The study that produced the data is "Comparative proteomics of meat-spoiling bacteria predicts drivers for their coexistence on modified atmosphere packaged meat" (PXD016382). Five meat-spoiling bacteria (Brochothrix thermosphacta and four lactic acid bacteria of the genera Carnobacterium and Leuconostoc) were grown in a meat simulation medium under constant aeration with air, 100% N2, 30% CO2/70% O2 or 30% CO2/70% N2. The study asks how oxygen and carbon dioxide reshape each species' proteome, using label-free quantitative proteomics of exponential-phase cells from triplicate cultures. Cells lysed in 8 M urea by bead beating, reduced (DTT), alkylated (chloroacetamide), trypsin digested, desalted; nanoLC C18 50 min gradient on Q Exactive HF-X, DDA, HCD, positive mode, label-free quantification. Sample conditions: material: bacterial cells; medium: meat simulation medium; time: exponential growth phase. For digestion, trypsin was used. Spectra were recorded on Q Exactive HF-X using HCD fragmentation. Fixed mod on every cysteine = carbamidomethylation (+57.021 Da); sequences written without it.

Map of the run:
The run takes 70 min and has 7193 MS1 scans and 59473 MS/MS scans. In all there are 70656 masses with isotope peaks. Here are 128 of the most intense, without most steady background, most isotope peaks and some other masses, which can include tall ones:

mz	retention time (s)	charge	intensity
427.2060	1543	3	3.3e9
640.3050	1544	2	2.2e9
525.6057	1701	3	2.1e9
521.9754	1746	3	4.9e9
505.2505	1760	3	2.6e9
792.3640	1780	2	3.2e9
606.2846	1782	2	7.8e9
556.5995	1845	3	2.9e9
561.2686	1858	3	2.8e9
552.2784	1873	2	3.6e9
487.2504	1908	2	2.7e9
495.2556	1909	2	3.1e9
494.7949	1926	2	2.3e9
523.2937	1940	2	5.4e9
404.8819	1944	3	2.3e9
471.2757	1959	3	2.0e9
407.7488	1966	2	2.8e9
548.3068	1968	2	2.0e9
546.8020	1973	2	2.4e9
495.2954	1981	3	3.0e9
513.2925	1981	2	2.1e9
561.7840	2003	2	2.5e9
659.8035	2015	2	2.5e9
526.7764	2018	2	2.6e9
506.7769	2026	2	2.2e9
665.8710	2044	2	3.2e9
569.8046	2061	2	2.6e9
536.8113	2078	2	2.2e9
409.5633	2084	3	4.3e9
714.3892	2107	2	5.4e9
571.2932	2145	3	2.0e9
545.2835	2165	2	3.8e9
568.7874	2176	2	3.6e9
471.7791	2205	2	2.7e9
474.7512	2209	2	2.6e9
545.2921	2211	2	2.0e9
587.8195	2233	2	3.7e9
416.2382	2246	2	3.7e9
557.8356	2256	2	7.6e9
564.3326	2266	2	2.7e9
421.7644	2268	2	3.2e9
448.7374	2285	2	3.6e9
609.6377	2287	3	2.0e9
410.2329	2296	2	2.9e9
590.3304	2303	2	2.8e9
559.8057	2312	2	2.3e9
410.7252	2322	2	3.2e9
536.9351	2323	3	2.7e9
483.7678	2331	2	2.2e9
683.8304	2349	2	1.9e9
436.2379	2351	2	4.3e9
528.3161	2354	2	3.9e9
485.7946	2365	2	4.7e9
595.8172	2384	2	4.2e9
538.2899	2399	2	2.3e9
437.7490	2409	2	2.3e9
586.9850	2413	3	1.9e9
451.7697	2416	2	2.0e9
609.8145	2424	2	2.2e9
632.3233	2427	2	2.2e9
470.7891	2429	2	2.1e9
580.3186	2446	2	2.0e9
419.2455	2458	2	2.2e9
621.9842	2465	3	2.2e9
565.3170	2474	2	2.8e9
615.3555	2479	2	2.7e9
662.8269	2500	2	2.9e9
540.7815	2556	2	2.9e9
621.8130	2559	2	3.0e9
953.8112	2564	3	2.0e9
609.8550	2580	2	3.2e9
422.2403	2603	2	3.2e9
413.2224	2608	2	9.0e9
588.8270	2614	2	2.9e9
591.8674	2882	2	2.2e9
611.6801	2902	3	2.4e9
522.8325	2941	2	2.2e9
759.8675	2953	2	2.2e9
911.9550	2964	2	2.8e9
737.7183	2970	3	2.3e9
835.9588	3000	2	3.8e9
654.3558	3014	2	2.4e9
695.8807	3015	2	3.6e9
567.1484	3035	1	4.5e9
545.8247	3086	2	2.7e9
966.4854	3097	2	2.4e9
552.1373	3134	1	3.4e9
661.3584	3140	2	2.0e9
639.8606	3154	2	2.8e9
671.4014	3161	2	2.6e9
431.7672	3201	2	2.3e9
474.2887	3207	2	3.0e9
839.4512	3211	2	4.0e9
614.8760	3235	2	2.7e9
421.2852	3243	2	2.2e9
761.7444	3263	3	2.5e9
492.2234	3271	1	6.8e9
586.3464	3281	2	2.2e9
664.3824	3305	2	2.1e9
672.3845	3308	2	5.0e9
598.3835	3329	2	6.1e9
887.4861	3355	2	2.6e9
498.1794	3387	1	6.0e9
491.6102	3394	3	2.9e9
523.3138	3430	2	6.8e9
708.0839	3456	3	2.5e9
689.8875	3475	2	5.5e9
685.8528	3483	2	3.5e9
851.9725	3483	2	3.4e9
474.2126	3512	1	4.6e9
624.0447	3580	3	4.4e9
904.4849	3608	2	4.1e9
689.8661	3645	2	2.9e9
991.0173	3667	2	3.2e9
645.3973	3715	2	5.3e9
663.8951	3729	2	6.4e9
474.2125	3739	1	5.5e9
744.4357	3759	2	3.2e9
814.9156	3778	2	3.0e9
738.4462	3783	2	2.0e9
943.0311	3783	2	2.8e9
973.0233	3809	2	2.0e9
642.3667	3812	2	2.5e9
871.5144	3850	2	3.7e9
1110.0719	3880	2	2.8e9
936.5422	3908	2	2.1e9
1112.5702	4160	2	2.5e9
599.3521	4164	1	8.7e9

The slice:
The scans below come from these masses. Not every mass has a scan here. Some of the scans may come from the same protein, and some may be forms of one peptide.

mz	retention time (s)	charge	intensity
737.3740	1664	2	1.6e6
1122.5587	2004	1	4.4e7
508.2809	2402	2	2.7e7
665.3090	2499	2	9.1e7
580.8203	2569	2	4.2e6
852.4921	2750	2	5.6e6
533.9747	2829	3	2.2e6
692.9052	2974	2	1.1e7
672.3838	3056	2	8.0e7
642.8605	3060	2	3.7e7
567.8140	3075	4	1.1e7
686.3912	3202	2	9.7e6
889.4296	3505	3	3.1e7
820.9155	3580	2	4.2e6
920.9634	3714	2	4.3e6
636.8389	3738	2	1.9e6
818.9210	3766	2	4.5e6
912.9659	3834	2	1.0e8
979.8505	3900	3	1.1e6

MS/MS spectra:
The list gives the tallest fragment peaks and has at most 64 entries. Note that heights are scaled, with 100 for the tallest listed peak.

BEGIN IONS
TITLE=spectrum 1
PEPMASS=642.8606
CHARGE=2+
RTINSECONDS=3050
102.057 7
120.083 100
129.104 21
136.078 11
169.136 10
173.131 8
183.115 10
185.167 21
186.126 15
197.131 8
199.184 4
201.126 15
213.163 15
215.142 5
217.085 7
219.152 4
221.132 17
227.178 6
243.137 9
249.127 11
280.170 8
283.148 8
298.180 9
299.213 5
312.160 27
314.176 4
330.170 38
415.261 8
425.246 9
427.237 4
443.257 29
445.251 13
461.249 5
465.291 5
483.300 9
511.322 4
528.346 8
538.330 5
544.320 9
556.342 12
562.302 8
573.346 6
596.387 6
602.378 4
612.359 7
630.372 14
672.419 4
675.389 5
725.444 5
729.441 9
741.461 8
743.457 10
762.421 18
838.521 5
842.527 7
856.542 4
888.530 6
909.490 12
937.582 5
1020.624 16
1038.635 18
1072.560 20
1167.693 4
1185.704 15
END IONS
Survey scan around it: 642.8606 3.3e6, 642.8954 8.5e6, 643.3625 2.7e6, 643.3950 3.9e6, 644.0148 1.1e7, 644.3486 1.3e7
Fragment matches: 120.083 imm F | 136.078 imm Y | 185.167 a(2) | 213.163 b(2) | 461.249 y(4) | 562.302 y(5) | 675.389 y(6) | 762.421 y(7) | 909.490 y(8) | 1072.560 y(9)
Candidates, best first: {"IVYFSLTGQTR": 0.99}

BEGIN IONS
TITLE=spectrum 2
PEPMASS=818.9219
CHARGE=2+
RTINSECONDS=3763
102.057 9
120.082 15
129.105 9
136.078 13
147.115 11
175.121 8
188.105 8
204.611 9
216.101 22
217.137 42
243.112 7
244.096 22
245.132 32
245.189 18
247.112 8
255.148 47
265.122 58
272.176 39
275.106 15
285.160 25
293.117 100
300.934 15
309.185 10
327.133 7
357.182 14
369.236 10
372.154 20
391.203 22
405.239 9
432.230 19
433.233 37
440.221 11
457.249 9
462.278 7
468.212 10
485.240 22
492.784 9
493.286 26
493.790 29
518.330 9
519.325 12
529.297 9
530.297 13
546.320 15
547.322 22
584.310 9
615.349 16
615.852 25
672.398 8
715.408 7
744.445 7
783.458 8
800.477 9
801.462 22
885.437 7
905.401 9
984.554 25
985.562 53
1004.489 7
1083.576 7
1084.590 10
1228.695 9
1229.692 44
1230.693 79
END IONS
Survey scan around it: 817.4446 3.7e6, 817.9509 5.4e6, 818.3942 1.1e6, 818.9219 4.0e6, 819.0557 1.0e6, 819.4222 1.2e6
Fragment matches: 120.082 imm F | 188.105 a(2) | 216.101 b(2) | 245.189 y(2) | 327.133 b(3)-18 | 715.408 y(7) | 905.401 b(8)-17
Candidates, best first: {"NTESTFELVGANELI": 0.30}

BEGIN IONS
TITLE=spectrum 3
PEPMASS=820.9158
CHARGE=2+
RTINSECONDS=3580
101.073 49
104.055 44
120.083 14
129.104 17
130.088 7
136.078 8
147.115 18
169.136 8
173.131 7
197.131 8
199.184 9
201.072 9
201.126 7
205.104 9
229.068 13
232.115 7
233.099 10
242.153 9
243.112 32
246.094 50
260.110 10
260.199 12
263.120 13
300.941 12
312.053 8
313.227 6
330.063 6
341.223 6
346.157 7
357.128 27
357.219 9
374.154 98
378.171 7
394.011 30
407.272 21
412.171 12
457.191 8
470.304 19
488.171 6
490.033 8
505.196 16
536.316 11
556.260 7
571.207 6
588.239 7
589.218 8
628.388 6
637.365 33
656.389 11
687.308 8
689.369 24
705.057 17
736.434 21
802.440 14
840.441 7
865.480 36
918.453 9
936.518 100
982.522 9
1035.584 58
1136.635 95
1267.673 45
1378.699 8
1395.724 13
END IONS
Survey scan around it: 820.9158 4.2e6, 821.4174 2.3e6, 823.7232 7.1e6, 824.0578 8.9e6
Fragment matches: 101.073 imm Q | 104.055 imm M | 120.083 imm F | 129.104 y(1)-18 | 130.088 y(1)-17 | 147.115 y(1) | 173.131 int TV-28 | 201.126 int TV | 205.104 int MT-28 | 229.068 b(2)-17 | 232.115 int QM-28 | 233.099 int MT | 243.112 int NQ | 246.094 b(2) | 260.110 int QM | 260.199 y(2) | 346.157 a(3) | 357.128 b(3)-17 | 374.154 b(3) | 378.171 int TEF | 407.272 y(3) | 488.171 b(4)-17 | 505.196 b(4) | 536.316 y(4) | 588.239 b(5)-18 | 589.218 b(5)-17 | 637.365 y(5) | 687.308 b(6)-18 | 689.369 y(12)-18^2 | 736.434 y(6) | 865.480 y(7) | 936.518 y(8) | 1035.584 y(9) | 1136.635 y(10) | 1267.673 y(11) | 1378.699 y(12)-17
Candidates, best first: {"MNQMTVAEVTEFLK": 0.99}

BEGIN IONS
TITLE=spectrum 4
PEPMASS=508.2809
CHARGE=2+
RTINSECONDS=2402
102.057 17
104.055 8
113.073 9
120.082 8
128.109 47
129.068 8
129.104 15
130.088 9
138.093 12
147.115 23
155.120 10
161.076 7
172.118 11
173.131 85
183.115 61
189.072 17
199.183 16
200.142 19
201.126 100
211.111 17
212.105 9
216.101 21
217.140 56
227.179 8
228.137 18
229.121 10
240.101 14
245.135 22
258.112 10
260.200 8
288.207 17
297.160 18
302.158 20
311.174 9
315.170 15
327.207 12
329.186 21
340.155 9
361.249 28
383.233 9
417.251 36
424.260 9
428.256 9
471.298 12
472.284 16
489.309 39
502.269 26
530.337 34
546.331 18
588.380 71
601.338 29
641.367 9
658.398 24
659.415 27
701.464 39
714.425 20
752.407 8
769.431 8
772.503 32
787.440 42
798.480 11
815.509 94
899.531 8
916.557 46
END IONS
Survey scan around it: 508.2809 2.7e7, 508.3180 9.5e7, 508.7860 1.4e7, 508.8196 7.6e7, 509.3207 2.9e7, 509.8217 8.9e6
Fragment matches: 102.057 a(1) | 201.126 a(2) | 211.111 b(2)-18 | 229.121 b(2) | 288.207 y(2) | 340.155 b(3)-18 | 417.251 y(3) | 530.337 y(4) | 641.367 y(5)-17 | 658.398 y(5) | 769.431 y(6)-18 | 787.440 y(6)
Candidates, best first: {"EVEQIERL": 0.99}
Probably mixed in: GMIIVGPNSK (2+, m/z 508.29): 147.115 y(1) | 189.072 b(2) | 302.158 b(3) | 502.269 y(5) | 601.338 y(6) | 714.425 y(7)

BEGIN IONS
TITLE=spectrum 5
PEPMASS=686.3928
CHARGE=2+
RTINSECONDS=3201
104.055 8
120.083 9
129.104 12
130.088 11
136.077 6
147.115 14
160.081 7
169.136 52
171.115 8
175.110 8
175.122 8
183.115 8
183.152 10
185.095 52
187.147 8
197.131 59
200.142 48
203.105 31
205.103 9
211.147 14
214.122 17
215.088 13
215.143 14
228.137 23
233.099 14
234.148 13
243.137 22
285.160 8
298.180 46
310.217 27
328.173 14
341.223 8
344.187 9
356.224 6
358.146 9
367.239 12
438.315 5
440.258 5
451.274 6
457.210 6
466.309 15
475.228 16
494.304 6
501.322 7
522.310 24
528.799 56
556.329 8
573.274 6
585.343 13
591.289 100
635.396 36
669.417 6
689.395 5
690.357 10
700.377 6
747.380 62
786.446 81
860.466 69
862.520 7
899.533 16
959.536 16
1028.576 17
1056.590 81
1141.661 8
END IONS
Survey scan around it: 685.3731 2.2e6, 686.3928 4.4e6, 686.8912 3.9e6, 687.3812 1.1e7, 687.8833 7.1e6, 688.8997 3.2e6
Fragment matches: 104.055 imm M | 129.104 y(1)-18 | 130.088 y(1)-17 | 147.115 y(1) | 169.136 int PV-28 | 171.115 int IG | 175.110 a(2) | 183.152 int LP-28 | 185.095 b(2)-18 | 187.147 int TL-28 | 197.131 int PV | 203.105 b(2) | 211.147 int LP | 215.143 int TL | 234.148 y(2) | 298.180 b(3)-18 | 310.217 int LPV | 328.173 int VPM | 358.146 int PME | 367.239 int PVIG | 466.309 int PVIGV | 494.304 b(5)-18 | 528.799 y(10)^2 | 573.274 y(5)-18 | 585.343 y(11)^2 | 591.289 y(5) | 690.357 y(6) | 747.380 y(7) | 860.466 y(8) | 959.536 y(9) | 1056.590 y(10)
Candidates, best first: {"TTLPVIGVPMESK": 0.99}
Probably mixed in: MTIELPGTALAEK (2+, m/z 687.38): 233.099 b(2) | 475.228 b(4) | 689.395 y(7) | 786.446 y(8) | 899.533 y(9) | 1028.576 y(10) | 1141.661 y(11)

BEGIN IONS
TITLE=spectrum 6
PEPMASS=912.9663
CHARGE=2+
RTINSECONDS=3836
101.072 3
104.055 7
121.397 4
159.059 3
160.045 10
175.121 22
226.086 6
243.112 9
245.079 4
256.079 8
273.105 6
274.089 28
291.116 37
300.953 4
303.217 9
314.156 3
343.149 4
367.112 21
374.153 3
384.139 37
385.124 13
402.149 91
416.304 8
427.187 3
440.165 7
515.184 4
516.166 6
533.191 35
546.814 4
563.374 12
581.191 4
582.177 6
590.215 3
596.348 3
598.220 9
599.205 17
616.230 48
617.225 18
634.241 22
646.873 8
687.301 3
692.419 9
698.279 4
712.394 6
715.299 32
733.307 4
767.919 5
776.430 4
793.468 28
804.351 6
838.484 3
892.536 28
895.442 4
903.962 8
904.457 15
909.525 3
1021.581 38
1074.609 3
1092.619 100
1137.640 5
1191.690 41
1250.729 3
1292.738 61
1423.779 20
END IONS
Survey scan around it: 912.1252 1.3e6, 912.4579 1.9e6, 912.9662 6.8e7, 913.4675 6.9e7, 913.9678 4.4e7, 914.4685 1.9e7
Fragment matches: 101.072 imm Q | 104.055 imm M | 160.045 b(1) | 175.121 y(1) | 243.112 int NQ | 256.079 b(2)-18 | 274.089 b(2) | 303.217 y(2) | 374.153 a(3) | 384.139 b(3)-18 | 385.124 b(3)-17 | 402.149 b(3) | 416.304 y(3) | 515.184 b(4)-18 | 516.166 b(4)-17 | 533.191 b(4) | 546.814 y(9)^2 | 563.374 y(4) | 596.348 y(10)^2 | 616.230 b(5)-18 | 634.241 b(5) | 646.873 y(11)^2 | 692.419 y(5) | 712.394 y(12)^2 | 715.299 b(6)-18 | 733.307 b(6) | 776.430 y(13)^2 | 793.468 y(6) | 804.351 b(7) | 892.536 y(7) | 903.962 parent-18^2 | 904.457 parent-17^2 | 1021.581 y(8) | 1074.609 y(9)-18 | 1092.619 y(9) | 1191.690 y(10) | 1292.738 y(11) | 1423.779 y(12)
Candidates, best first: {"(fo)-MNQMTVAEVTEFLKR": 0.75}

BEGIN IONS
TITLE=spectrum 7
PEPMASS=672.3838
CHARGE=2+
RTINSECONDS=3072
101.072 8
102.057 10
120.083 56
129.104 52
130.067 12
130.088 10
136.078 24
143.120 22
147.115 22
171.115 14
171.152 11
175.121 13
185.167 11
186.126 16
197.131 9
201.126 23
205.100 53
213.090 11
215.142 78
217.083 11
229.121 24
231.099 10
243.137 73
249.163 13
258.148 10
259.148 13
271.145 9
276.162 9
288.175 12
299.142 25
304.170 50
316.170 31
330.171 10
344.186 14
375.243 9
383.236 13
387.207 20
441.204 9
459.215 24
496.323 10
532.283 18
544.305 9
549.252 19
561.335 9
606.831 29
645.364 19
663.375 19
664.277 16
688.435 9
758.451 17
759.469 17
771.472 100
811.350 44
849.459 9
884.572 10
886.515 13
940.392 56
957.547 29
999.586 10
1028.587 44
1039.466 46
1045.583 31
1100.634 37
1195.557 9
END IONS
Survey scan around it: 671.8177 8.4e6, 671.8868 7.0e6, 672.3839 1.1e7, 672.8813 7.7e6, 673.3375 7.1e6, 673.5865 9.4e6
Fragment matches: 102.057 imm E | 129.104 y(1)-18 | 130.088 y(1)-17 | 147.115 y(1) | 215.142 a(2) | 243.137 b(2) | 258.148 y(2)-18 | 276.162 y(2) | 330.171 int TDI | 344.186 b(3) | 383.236 int PLTA | 441.204 b(4)-18 | 459.215 b(4) | 496.323 int PLTAI | 544.305 y(5)-17 | 561.335 y(5) | 606.831 y(11)-17^2 | 663.375 parent-17^2 | 771.472 y(7) | 999.586 y(9) | 1100.634 y(10)
Candidates, best first: {"IETDIPLTAIEK as its M+1 isotope": 0.99}

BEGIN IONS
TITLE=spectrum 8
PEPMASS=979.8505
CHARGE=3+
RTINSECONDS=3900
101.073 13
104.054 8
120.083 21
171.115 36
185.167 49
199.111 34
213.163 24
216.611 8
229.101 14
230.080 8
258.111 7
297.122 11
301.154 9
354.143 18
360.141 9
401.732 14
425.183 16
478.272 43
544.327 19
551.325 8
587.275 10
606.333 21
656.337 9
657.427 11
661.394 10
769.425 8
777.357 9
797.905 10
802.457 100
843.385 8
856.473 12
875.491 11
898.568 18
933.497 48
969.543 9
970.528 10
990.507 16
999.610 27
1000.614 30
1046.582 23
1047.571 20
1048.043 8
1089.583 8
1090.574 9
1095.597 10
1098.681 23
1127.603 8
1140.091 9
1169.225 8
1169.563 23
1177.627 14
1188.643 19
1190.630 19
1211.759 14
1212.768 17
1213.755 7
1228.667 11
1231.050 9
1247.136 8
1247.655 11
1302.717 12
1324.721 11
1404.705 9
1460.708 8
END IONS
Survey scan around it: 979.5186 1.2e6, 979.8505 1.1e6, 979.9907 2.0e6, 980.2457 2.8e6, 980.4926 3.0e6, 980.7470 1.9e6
Fragment matches: 101.073 imm Q | 120.083 imm F | 297.122 b(3)-18 | 354.143 b(4)-18 | 425.183 b(5)-18 | 661.394 y(6) | 875.491 y(8) | 990.507 y(18)^2 | 1140.091 y(20)^2
Candidates, best first: {"EGQGALTWLNVFGTLEDTQVDGETVKK as its M+2 isotope": 0.60}

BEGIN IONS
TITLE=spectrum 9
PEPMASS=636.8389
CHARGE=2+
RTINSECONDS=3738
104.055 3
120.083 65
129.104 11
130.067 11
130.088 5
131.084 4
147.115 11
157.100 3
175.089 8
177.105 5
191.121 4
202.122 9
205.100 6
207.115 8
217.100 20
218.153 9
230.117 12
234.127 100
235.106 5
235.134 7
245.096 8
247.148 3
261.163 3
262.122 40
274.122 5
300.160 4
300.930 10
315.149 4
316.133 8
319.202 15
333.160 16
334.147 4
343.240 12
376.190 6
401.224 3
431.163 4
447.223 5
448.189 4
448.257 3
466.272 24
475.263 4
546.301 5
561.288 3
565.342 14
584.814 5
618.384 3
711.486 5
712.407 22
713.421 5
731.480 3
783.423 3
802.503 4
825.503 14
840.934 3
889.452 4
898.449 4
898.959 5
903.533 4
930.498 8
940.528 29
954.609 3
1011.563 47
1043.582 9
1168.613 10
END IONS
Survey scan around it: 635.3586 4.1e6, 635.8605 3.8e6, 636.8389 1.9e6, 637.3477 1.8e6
Fragment matches: 120.083 imm F | 129.104 y(1)-18 | 130.088 y(1)-17 | 147.115 y(1) | 218.153 y(2) | 234.127 a(2) | 245.096 b(2)-17 | 247.148 int FV | 261.163 int LF | 262.122 b(2) | 300.160 int ADL | 315.149 b(3)-18 | 316.133 b(3)-17 | 319.202 y(3) | 333.160 b(3) | 334.147 int FAD | 376.190 int DLF | 431.163 b(4)-17 | 448.189 b(4) | 448.257 y(4)-18 | 466.272 y(4) | 475.263 int DLFV | 565.342 y(5) | 712.407 y(6) | 825.503 y(7) | 940.528 y(8) | 1011.563 y(9)
Candidates, best first: {"NFADLFVFTAK": 0.90}

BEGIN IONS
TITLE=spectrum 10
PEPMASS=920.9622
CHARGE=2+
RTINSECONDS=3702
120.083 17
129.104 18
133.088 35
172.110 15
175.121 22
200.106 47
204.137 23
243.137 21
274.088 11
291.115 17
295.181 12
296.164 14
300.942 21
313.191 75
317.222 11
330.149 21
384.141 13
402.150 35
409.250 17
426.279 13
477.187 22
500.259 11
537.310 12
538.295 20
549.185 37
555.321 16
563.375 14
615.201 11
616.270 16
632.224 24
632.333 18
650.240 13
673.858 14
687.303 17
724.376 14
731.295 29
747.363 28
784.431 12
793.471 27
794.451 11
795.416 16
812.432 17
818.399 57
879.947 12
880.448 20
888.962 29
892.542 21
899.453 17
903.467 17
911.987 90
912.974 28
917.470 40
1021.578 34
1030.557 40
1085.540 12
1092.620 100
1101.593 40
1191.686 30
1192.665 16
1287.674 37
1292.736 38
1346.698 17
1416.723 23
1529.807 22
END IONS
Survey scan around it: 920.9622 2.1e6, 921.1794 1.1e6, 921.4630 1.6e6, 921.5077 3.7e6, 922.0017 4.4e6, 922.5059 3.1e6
Fragment matches: 120.083 imm F | 175.121 y(1) | 274.088 b(2) | 384.141 b(3)-18 | 402.150 b(3) | 538.295 y(9)-17^2 | 549.185 b(4) | 563.375 y(4) | 632.224 b(5)-18 | 650.240 b(5) | 731.295 b(6)-18 | 784.431 y(13)^2 | 793.471 y(6) | 888.962 parent-64^2 | 892.542 y(7) | 1021.578 y(8) | 1092.620 y(9) | 1191.686 y(10) | 1292.736 y(11)
Candidates, best first: {"(fo)-MNQM(ox)TVAEVTEFLKR": 0.85}

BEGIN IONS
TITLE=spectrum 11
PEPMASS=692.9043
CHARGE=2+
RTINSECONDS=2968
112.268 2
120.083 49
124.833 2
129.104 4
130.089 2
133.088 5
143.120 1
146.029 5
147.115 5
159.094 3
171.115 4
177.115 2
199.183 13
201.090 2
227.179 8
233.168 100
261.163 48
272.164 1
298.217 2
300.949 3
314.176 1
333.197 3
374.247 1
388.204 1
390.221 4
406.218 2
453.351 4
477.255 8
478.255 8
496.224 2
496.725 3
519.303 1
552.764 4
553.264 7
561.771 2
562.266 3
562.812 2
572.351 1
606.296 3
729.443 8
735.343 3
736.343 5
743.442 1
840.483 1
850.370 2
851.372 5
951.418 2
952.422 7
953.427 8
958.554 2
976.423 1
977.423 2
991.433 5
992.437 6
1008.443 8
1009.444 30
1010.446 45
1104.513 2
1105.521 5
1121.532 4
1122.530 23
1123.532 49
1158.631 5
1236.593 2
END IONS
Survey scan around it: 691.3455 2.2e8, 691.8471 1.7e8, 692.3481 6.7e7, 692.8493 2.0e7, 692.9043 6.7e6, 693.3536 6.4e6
Fragment matches: 129.104 y(1)-18 | 130.089 y(1)-17 | 147.115 y(1) | 199.183 a(2) | 227.179 b(2) | 298.217 b(3) | 388.204 y(3)-18 | 406.218 y(3) | 519.303 y(4) | 729.443 y(6) | 840.483 y(7)-17 | 958.554 y(8) | 1158.631 y(10)
Candidates, best first: {"ILAETQPLIQMK": 0.90}
Probably mixed in: FIIGTDEESGWK (2+, m/z 691.34): 261.163 b(2) | 333.197 y(2) | 374.247 b(3) | 390.221 y(3) | 477.255 y(4) | 606.296 y(5) | 735.343 y(6) | 850.370 y(7) | 951.418 y(8) | 1008.443 y(9) | 1121.532 y(10)

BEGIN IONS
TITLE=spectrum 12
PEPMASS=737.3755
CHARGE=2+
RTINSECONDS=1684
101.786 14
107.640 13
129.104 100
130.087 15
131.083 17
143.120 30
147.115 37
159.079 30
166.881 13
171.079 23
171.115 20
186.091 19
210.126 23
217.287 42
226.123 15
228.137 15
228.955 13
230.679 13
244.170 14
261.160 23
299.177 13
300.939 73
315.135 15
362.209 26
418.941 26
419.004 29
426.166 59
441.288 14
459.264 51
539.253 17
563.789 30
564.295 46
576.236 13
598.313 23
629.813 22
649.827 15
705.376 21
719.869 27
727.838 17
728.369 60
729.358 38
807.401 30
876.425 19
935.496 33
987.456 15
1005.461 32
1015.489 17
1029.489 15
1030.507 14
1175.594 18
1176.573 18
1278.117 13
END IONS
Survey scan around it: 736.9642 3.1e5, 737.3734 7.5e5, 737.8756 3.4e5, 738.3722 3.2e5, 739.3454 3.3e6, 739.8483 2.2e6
Fragment matches: 129.104 y(1)-18 | 130.087 y(1)-17 | 147.115 y(1) | 261.160 y(2) | 299.177 int GQL | 315.135 int EGQ | 362.209 y(3) | 426.166 b(4) | 539.253 b(5) | 564.295 y(5) | 728.369 parent-18^2 | 807.401 y(7) | 935.496 y(8)
Candidates, best first: {"(pyro)-QEGQLKNETTTNK": 0.80}

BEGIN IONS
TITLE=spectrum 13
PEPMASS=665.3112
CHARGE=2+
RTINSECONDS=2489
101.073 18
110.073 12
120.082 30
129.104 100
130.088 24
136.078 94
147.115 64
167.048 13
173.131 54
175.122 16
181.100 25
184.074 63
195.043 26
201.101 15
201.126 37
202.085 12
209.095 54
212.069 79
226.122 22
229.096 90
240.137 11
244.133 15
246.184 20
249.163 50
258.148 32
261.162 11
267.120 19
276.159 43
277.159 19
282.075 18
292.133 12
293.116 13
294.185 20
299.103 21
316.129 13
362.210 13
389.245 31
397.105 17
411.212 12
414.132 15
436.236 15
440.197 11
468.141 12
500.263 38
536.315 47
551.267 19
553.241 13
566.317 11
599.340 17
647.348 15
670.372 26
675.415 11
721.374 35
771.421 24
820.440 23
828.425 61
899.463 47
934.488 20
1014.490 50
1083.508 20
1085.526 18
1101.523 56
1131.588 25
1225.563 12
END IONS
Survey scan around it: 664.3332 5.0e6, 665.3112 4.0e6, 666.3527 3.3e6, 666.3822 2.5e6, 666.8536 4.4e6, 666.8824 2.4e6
Fragment matches: 120.082 imm F | 129.104 y(1)-18 | 130.088 y(1)-17 | 136.078 imm Y | 147.115 y(1) | 184.074 int NS-18 | 201.101 a(2) | 202.085 int NS | 212.069 b(2)-17 | 229.096 b(2) | 258.148 y(2)-18 | 261.162 int FI | 276.159 y(2) | 293.116 int YE | 299.103 b(3)-17 | 316.129 b(3) | 389.245 y(3) | 414.132 b(4)-17 | 536.315 y(4) | 551.267 y(9)^2 | 647.348 y(5)-18 | 828.425 y(6) | 899.463 y(7) | 1014.490 y(8) | 1083.508 y(9)-18 | 1101.523 y(9)
Candidates, best first: {"NNSDAYEFIEK": 0.99}

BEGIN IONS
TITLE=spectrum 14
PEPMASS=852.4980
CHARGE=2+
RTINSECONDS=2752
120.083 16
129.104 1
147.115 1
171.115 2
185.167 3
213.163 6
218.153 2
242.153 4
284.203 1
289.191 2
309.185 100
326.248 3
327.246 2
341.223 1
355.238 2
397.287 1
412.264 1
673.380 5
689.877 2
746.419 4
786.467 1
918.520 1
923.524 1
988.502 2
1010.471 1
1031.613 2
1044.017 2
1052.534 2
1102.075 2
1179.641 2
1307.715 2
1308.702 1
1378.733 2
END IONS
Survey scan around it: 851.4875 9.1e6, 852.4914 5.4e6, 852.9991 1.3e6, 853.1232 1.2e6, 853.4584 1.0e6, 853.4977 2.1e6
Fragment matches: 129.104 y(1)-18 | 147.115 y(1) | 185.167 a(2) | 213.163 b(2) | 218.153 y(2) | 242.153 int IAG | 289.191 y(3) | 326.248 b(3) | 355.238 int IIAG | 397.287 b(4) | 673.380 y(7) | 689.877 y(16)^2 | 746.419 y(17)^2 | 786.467 y(8) | 918.520 b(11) | 923.524 y(9) | 1031.613 b(12) | 1179.641 y(13) | 1307.715 y(15) | 1378.733 y(16)
Candidates, best first: {"VIIAGAGGAAHLPGMVAAK": 0.99}

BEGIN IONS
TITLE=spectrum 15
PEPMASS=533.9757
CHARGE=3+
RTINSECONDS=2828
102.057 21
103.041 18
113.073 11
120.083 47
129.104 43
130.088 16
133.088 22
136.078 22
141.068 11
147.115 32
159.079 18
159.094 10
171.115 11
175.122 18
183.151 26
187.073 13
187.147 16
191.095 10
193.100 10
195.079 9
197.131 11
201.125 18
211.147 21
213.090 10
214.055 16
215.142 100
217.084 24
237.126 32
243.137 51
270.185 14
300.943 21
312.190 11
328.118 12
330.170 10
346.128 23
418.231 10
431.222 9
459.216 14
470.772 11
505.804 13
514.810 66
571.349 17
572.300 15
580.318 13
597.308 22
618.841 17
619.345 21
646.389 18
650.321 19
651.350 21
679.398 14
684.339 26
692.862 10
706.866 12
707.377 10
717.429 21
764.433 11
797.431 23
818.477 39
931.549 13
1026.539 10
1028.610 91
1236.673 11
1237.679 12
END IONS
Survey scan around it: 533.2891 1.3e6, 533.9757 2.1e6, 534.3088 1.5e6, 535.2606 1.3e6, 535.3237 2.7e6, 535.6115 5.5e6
Fragment matches: 102.057 imm E | 129.104 y(1)-18 | 130.088 y(1)-17 | 147.115 y(1) | 215.142 a(2) | 243.137 b(2) | 328.118 int ETD-18 | 330.170 int TDI | 346.128 int ETD | 431.222 a(4) | 459.216 b(4) | 505.804 y(9)-18^2 | 514.810 y(9)^2 | 571.349 y(10)^2 | 572.300 b(5) | 646.389 y(5) | 651.350 b(6)-18 | 679.398 y(12)^2 | 717.429 y(6) | 764.433 b(7)-18 | 818.477 y(7) | 931.549 y(8) | 1028.610 y(9)
Candidates, best first: {"IETDIPLTAIEKEK": 0.99}

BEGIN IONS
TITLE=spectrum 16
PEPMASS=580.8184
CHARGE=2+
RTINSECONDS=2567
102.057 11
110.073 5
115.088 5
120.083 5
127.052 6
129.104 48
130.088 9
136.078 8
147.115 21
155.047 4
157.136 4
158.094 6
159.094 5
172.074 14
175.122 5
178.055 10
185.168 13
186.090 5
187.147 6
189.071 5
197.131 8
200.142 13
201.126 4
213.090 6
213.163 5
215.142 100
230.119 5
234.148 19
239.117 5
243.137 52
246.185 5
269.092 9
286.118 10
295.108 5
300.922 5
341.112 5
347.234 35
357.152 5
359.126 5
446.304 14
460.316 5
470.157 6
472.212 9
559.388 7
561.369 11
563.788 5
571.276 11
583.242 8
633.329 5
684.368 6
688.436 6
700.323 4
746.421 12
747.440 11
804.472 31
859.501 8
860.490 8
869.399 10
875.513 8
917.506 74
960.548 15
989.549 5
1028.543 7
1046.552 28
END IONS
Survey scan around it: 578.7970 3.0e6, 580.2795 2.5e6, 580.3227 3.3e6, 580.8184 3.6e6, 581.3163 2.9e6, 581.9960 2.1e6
Fragment matches: 129.104 y(1)-18 | 130.088 y(1)-17 | 147.115 y(1) | 155.047 b(2)-17 | 159.094 imm W | 172.074 b(2) | 246.185 y(2) | 269.092 b(3)-17 | 286.118 b(3) | 347.234 y(3) | 357.152 b(4) | 460.316 y(4) | 561.369 y(5) | 804.472 y(7) | 875.513 y(8) | 989.549 y(9)
Candidates, best first: {"GNNAGWTLTVK": 0.90, "IEGGDELVLSK as its M+1 isotope": 0.05}

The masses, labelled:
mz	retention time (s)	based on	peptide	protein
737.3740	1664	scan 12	(pyro)-QEGQLKNETTTNK (uncertain)	WxL domain-containing protein (A0A2R8A370), if the peptide is right
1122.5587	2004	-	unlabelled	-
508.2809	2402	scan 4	EVEQIERL	nrdI
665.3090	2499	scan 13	NNSDAYEFIEK	Uncharacterized protein (A0A2R8A3B0)
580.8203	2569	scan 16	GNNAGWTLTVK	WxL domain-containing protein (A0A2R8A370)
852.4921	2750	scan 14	VIIAGAGGAAHLPGMVAAK	purE
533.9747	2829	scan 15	IETDIPLTAIEKEK	Mga helix-turn-helix domain-containing protein (A0A7Z8D1X2)
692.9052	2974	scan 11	ILAETQPLIQMK	Mga helix-turn-helix domain-containing protein (A0A7Z8D1X2)
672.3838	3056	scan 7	IETDIPLTAIEK as its M+1 isotope	Mga helix-turn-helix domain-containing protein (A0A7Z8D1X2)
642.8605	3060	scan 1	IVYFSLTGQTR	nrdI
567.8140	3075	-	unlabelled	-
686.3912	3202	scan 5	TTLPVIGVPMESK	purE
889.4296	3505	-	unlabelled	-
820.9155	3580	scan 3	MNQMTVAEVTEFLK	Uncharacterized protein (A0A2R8A3B0)
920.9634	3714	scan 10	(fo)-MNQM(ox)TVAEVTEFLKR	Uncharacterized protein (A0A2R8A3B0)
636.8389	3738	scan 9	NFADLFVFTAK	nrdI
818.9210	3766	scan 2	NTESTFELVGANELI (only a guess)	Uncharacterized protein (A0A2R8A3B0), if the peptide is right
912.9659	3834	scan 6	(fo)-MNQMTVAEVTEFLKR (uncertain)	Uncharacterized protein (A0A2R8A3B0), if the peptide is right
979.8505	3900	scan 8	EGQGALTWLNVFGTLEDTQVDGETVKK as its M+2 isotope (uncertain)	WxL domain-containing protein (A0A2R8A370), if the peptide is right

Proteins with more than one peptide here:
- Scans 1, 4 and 9: 3 peptides of Class Ib ribonucleoside-diphosphate reductase assembly flavoprotein NrdI (nrdI, A0A2R7ZU20). These scans cover residues 3-13, 77-87 and 116-123 of its 123 residues.
- Scans 3, 10 and 13: 3 peptides of Uncharacterized protein (CKN69_07355, A0A2R8A3B0). These scans cover residues 1-15 and 40-50 of its 65 residues. Scans 2 and 6 may belong here too.
- Scans 5 and 14: 2 peptides of N5-carboxyaminoimidazole ribonucleotide mutase (purE, A0A5F0MY69). These scans cover residues 52-83 of its 154 residues.
- Scans 7, 11 and 15: 3 peptides of Mga helix-turn-helix domain-containing protein (CKN69_03350, A0A7Z8D1X2). These scans cover residues 186-199 and 284-295 of its 307 residues.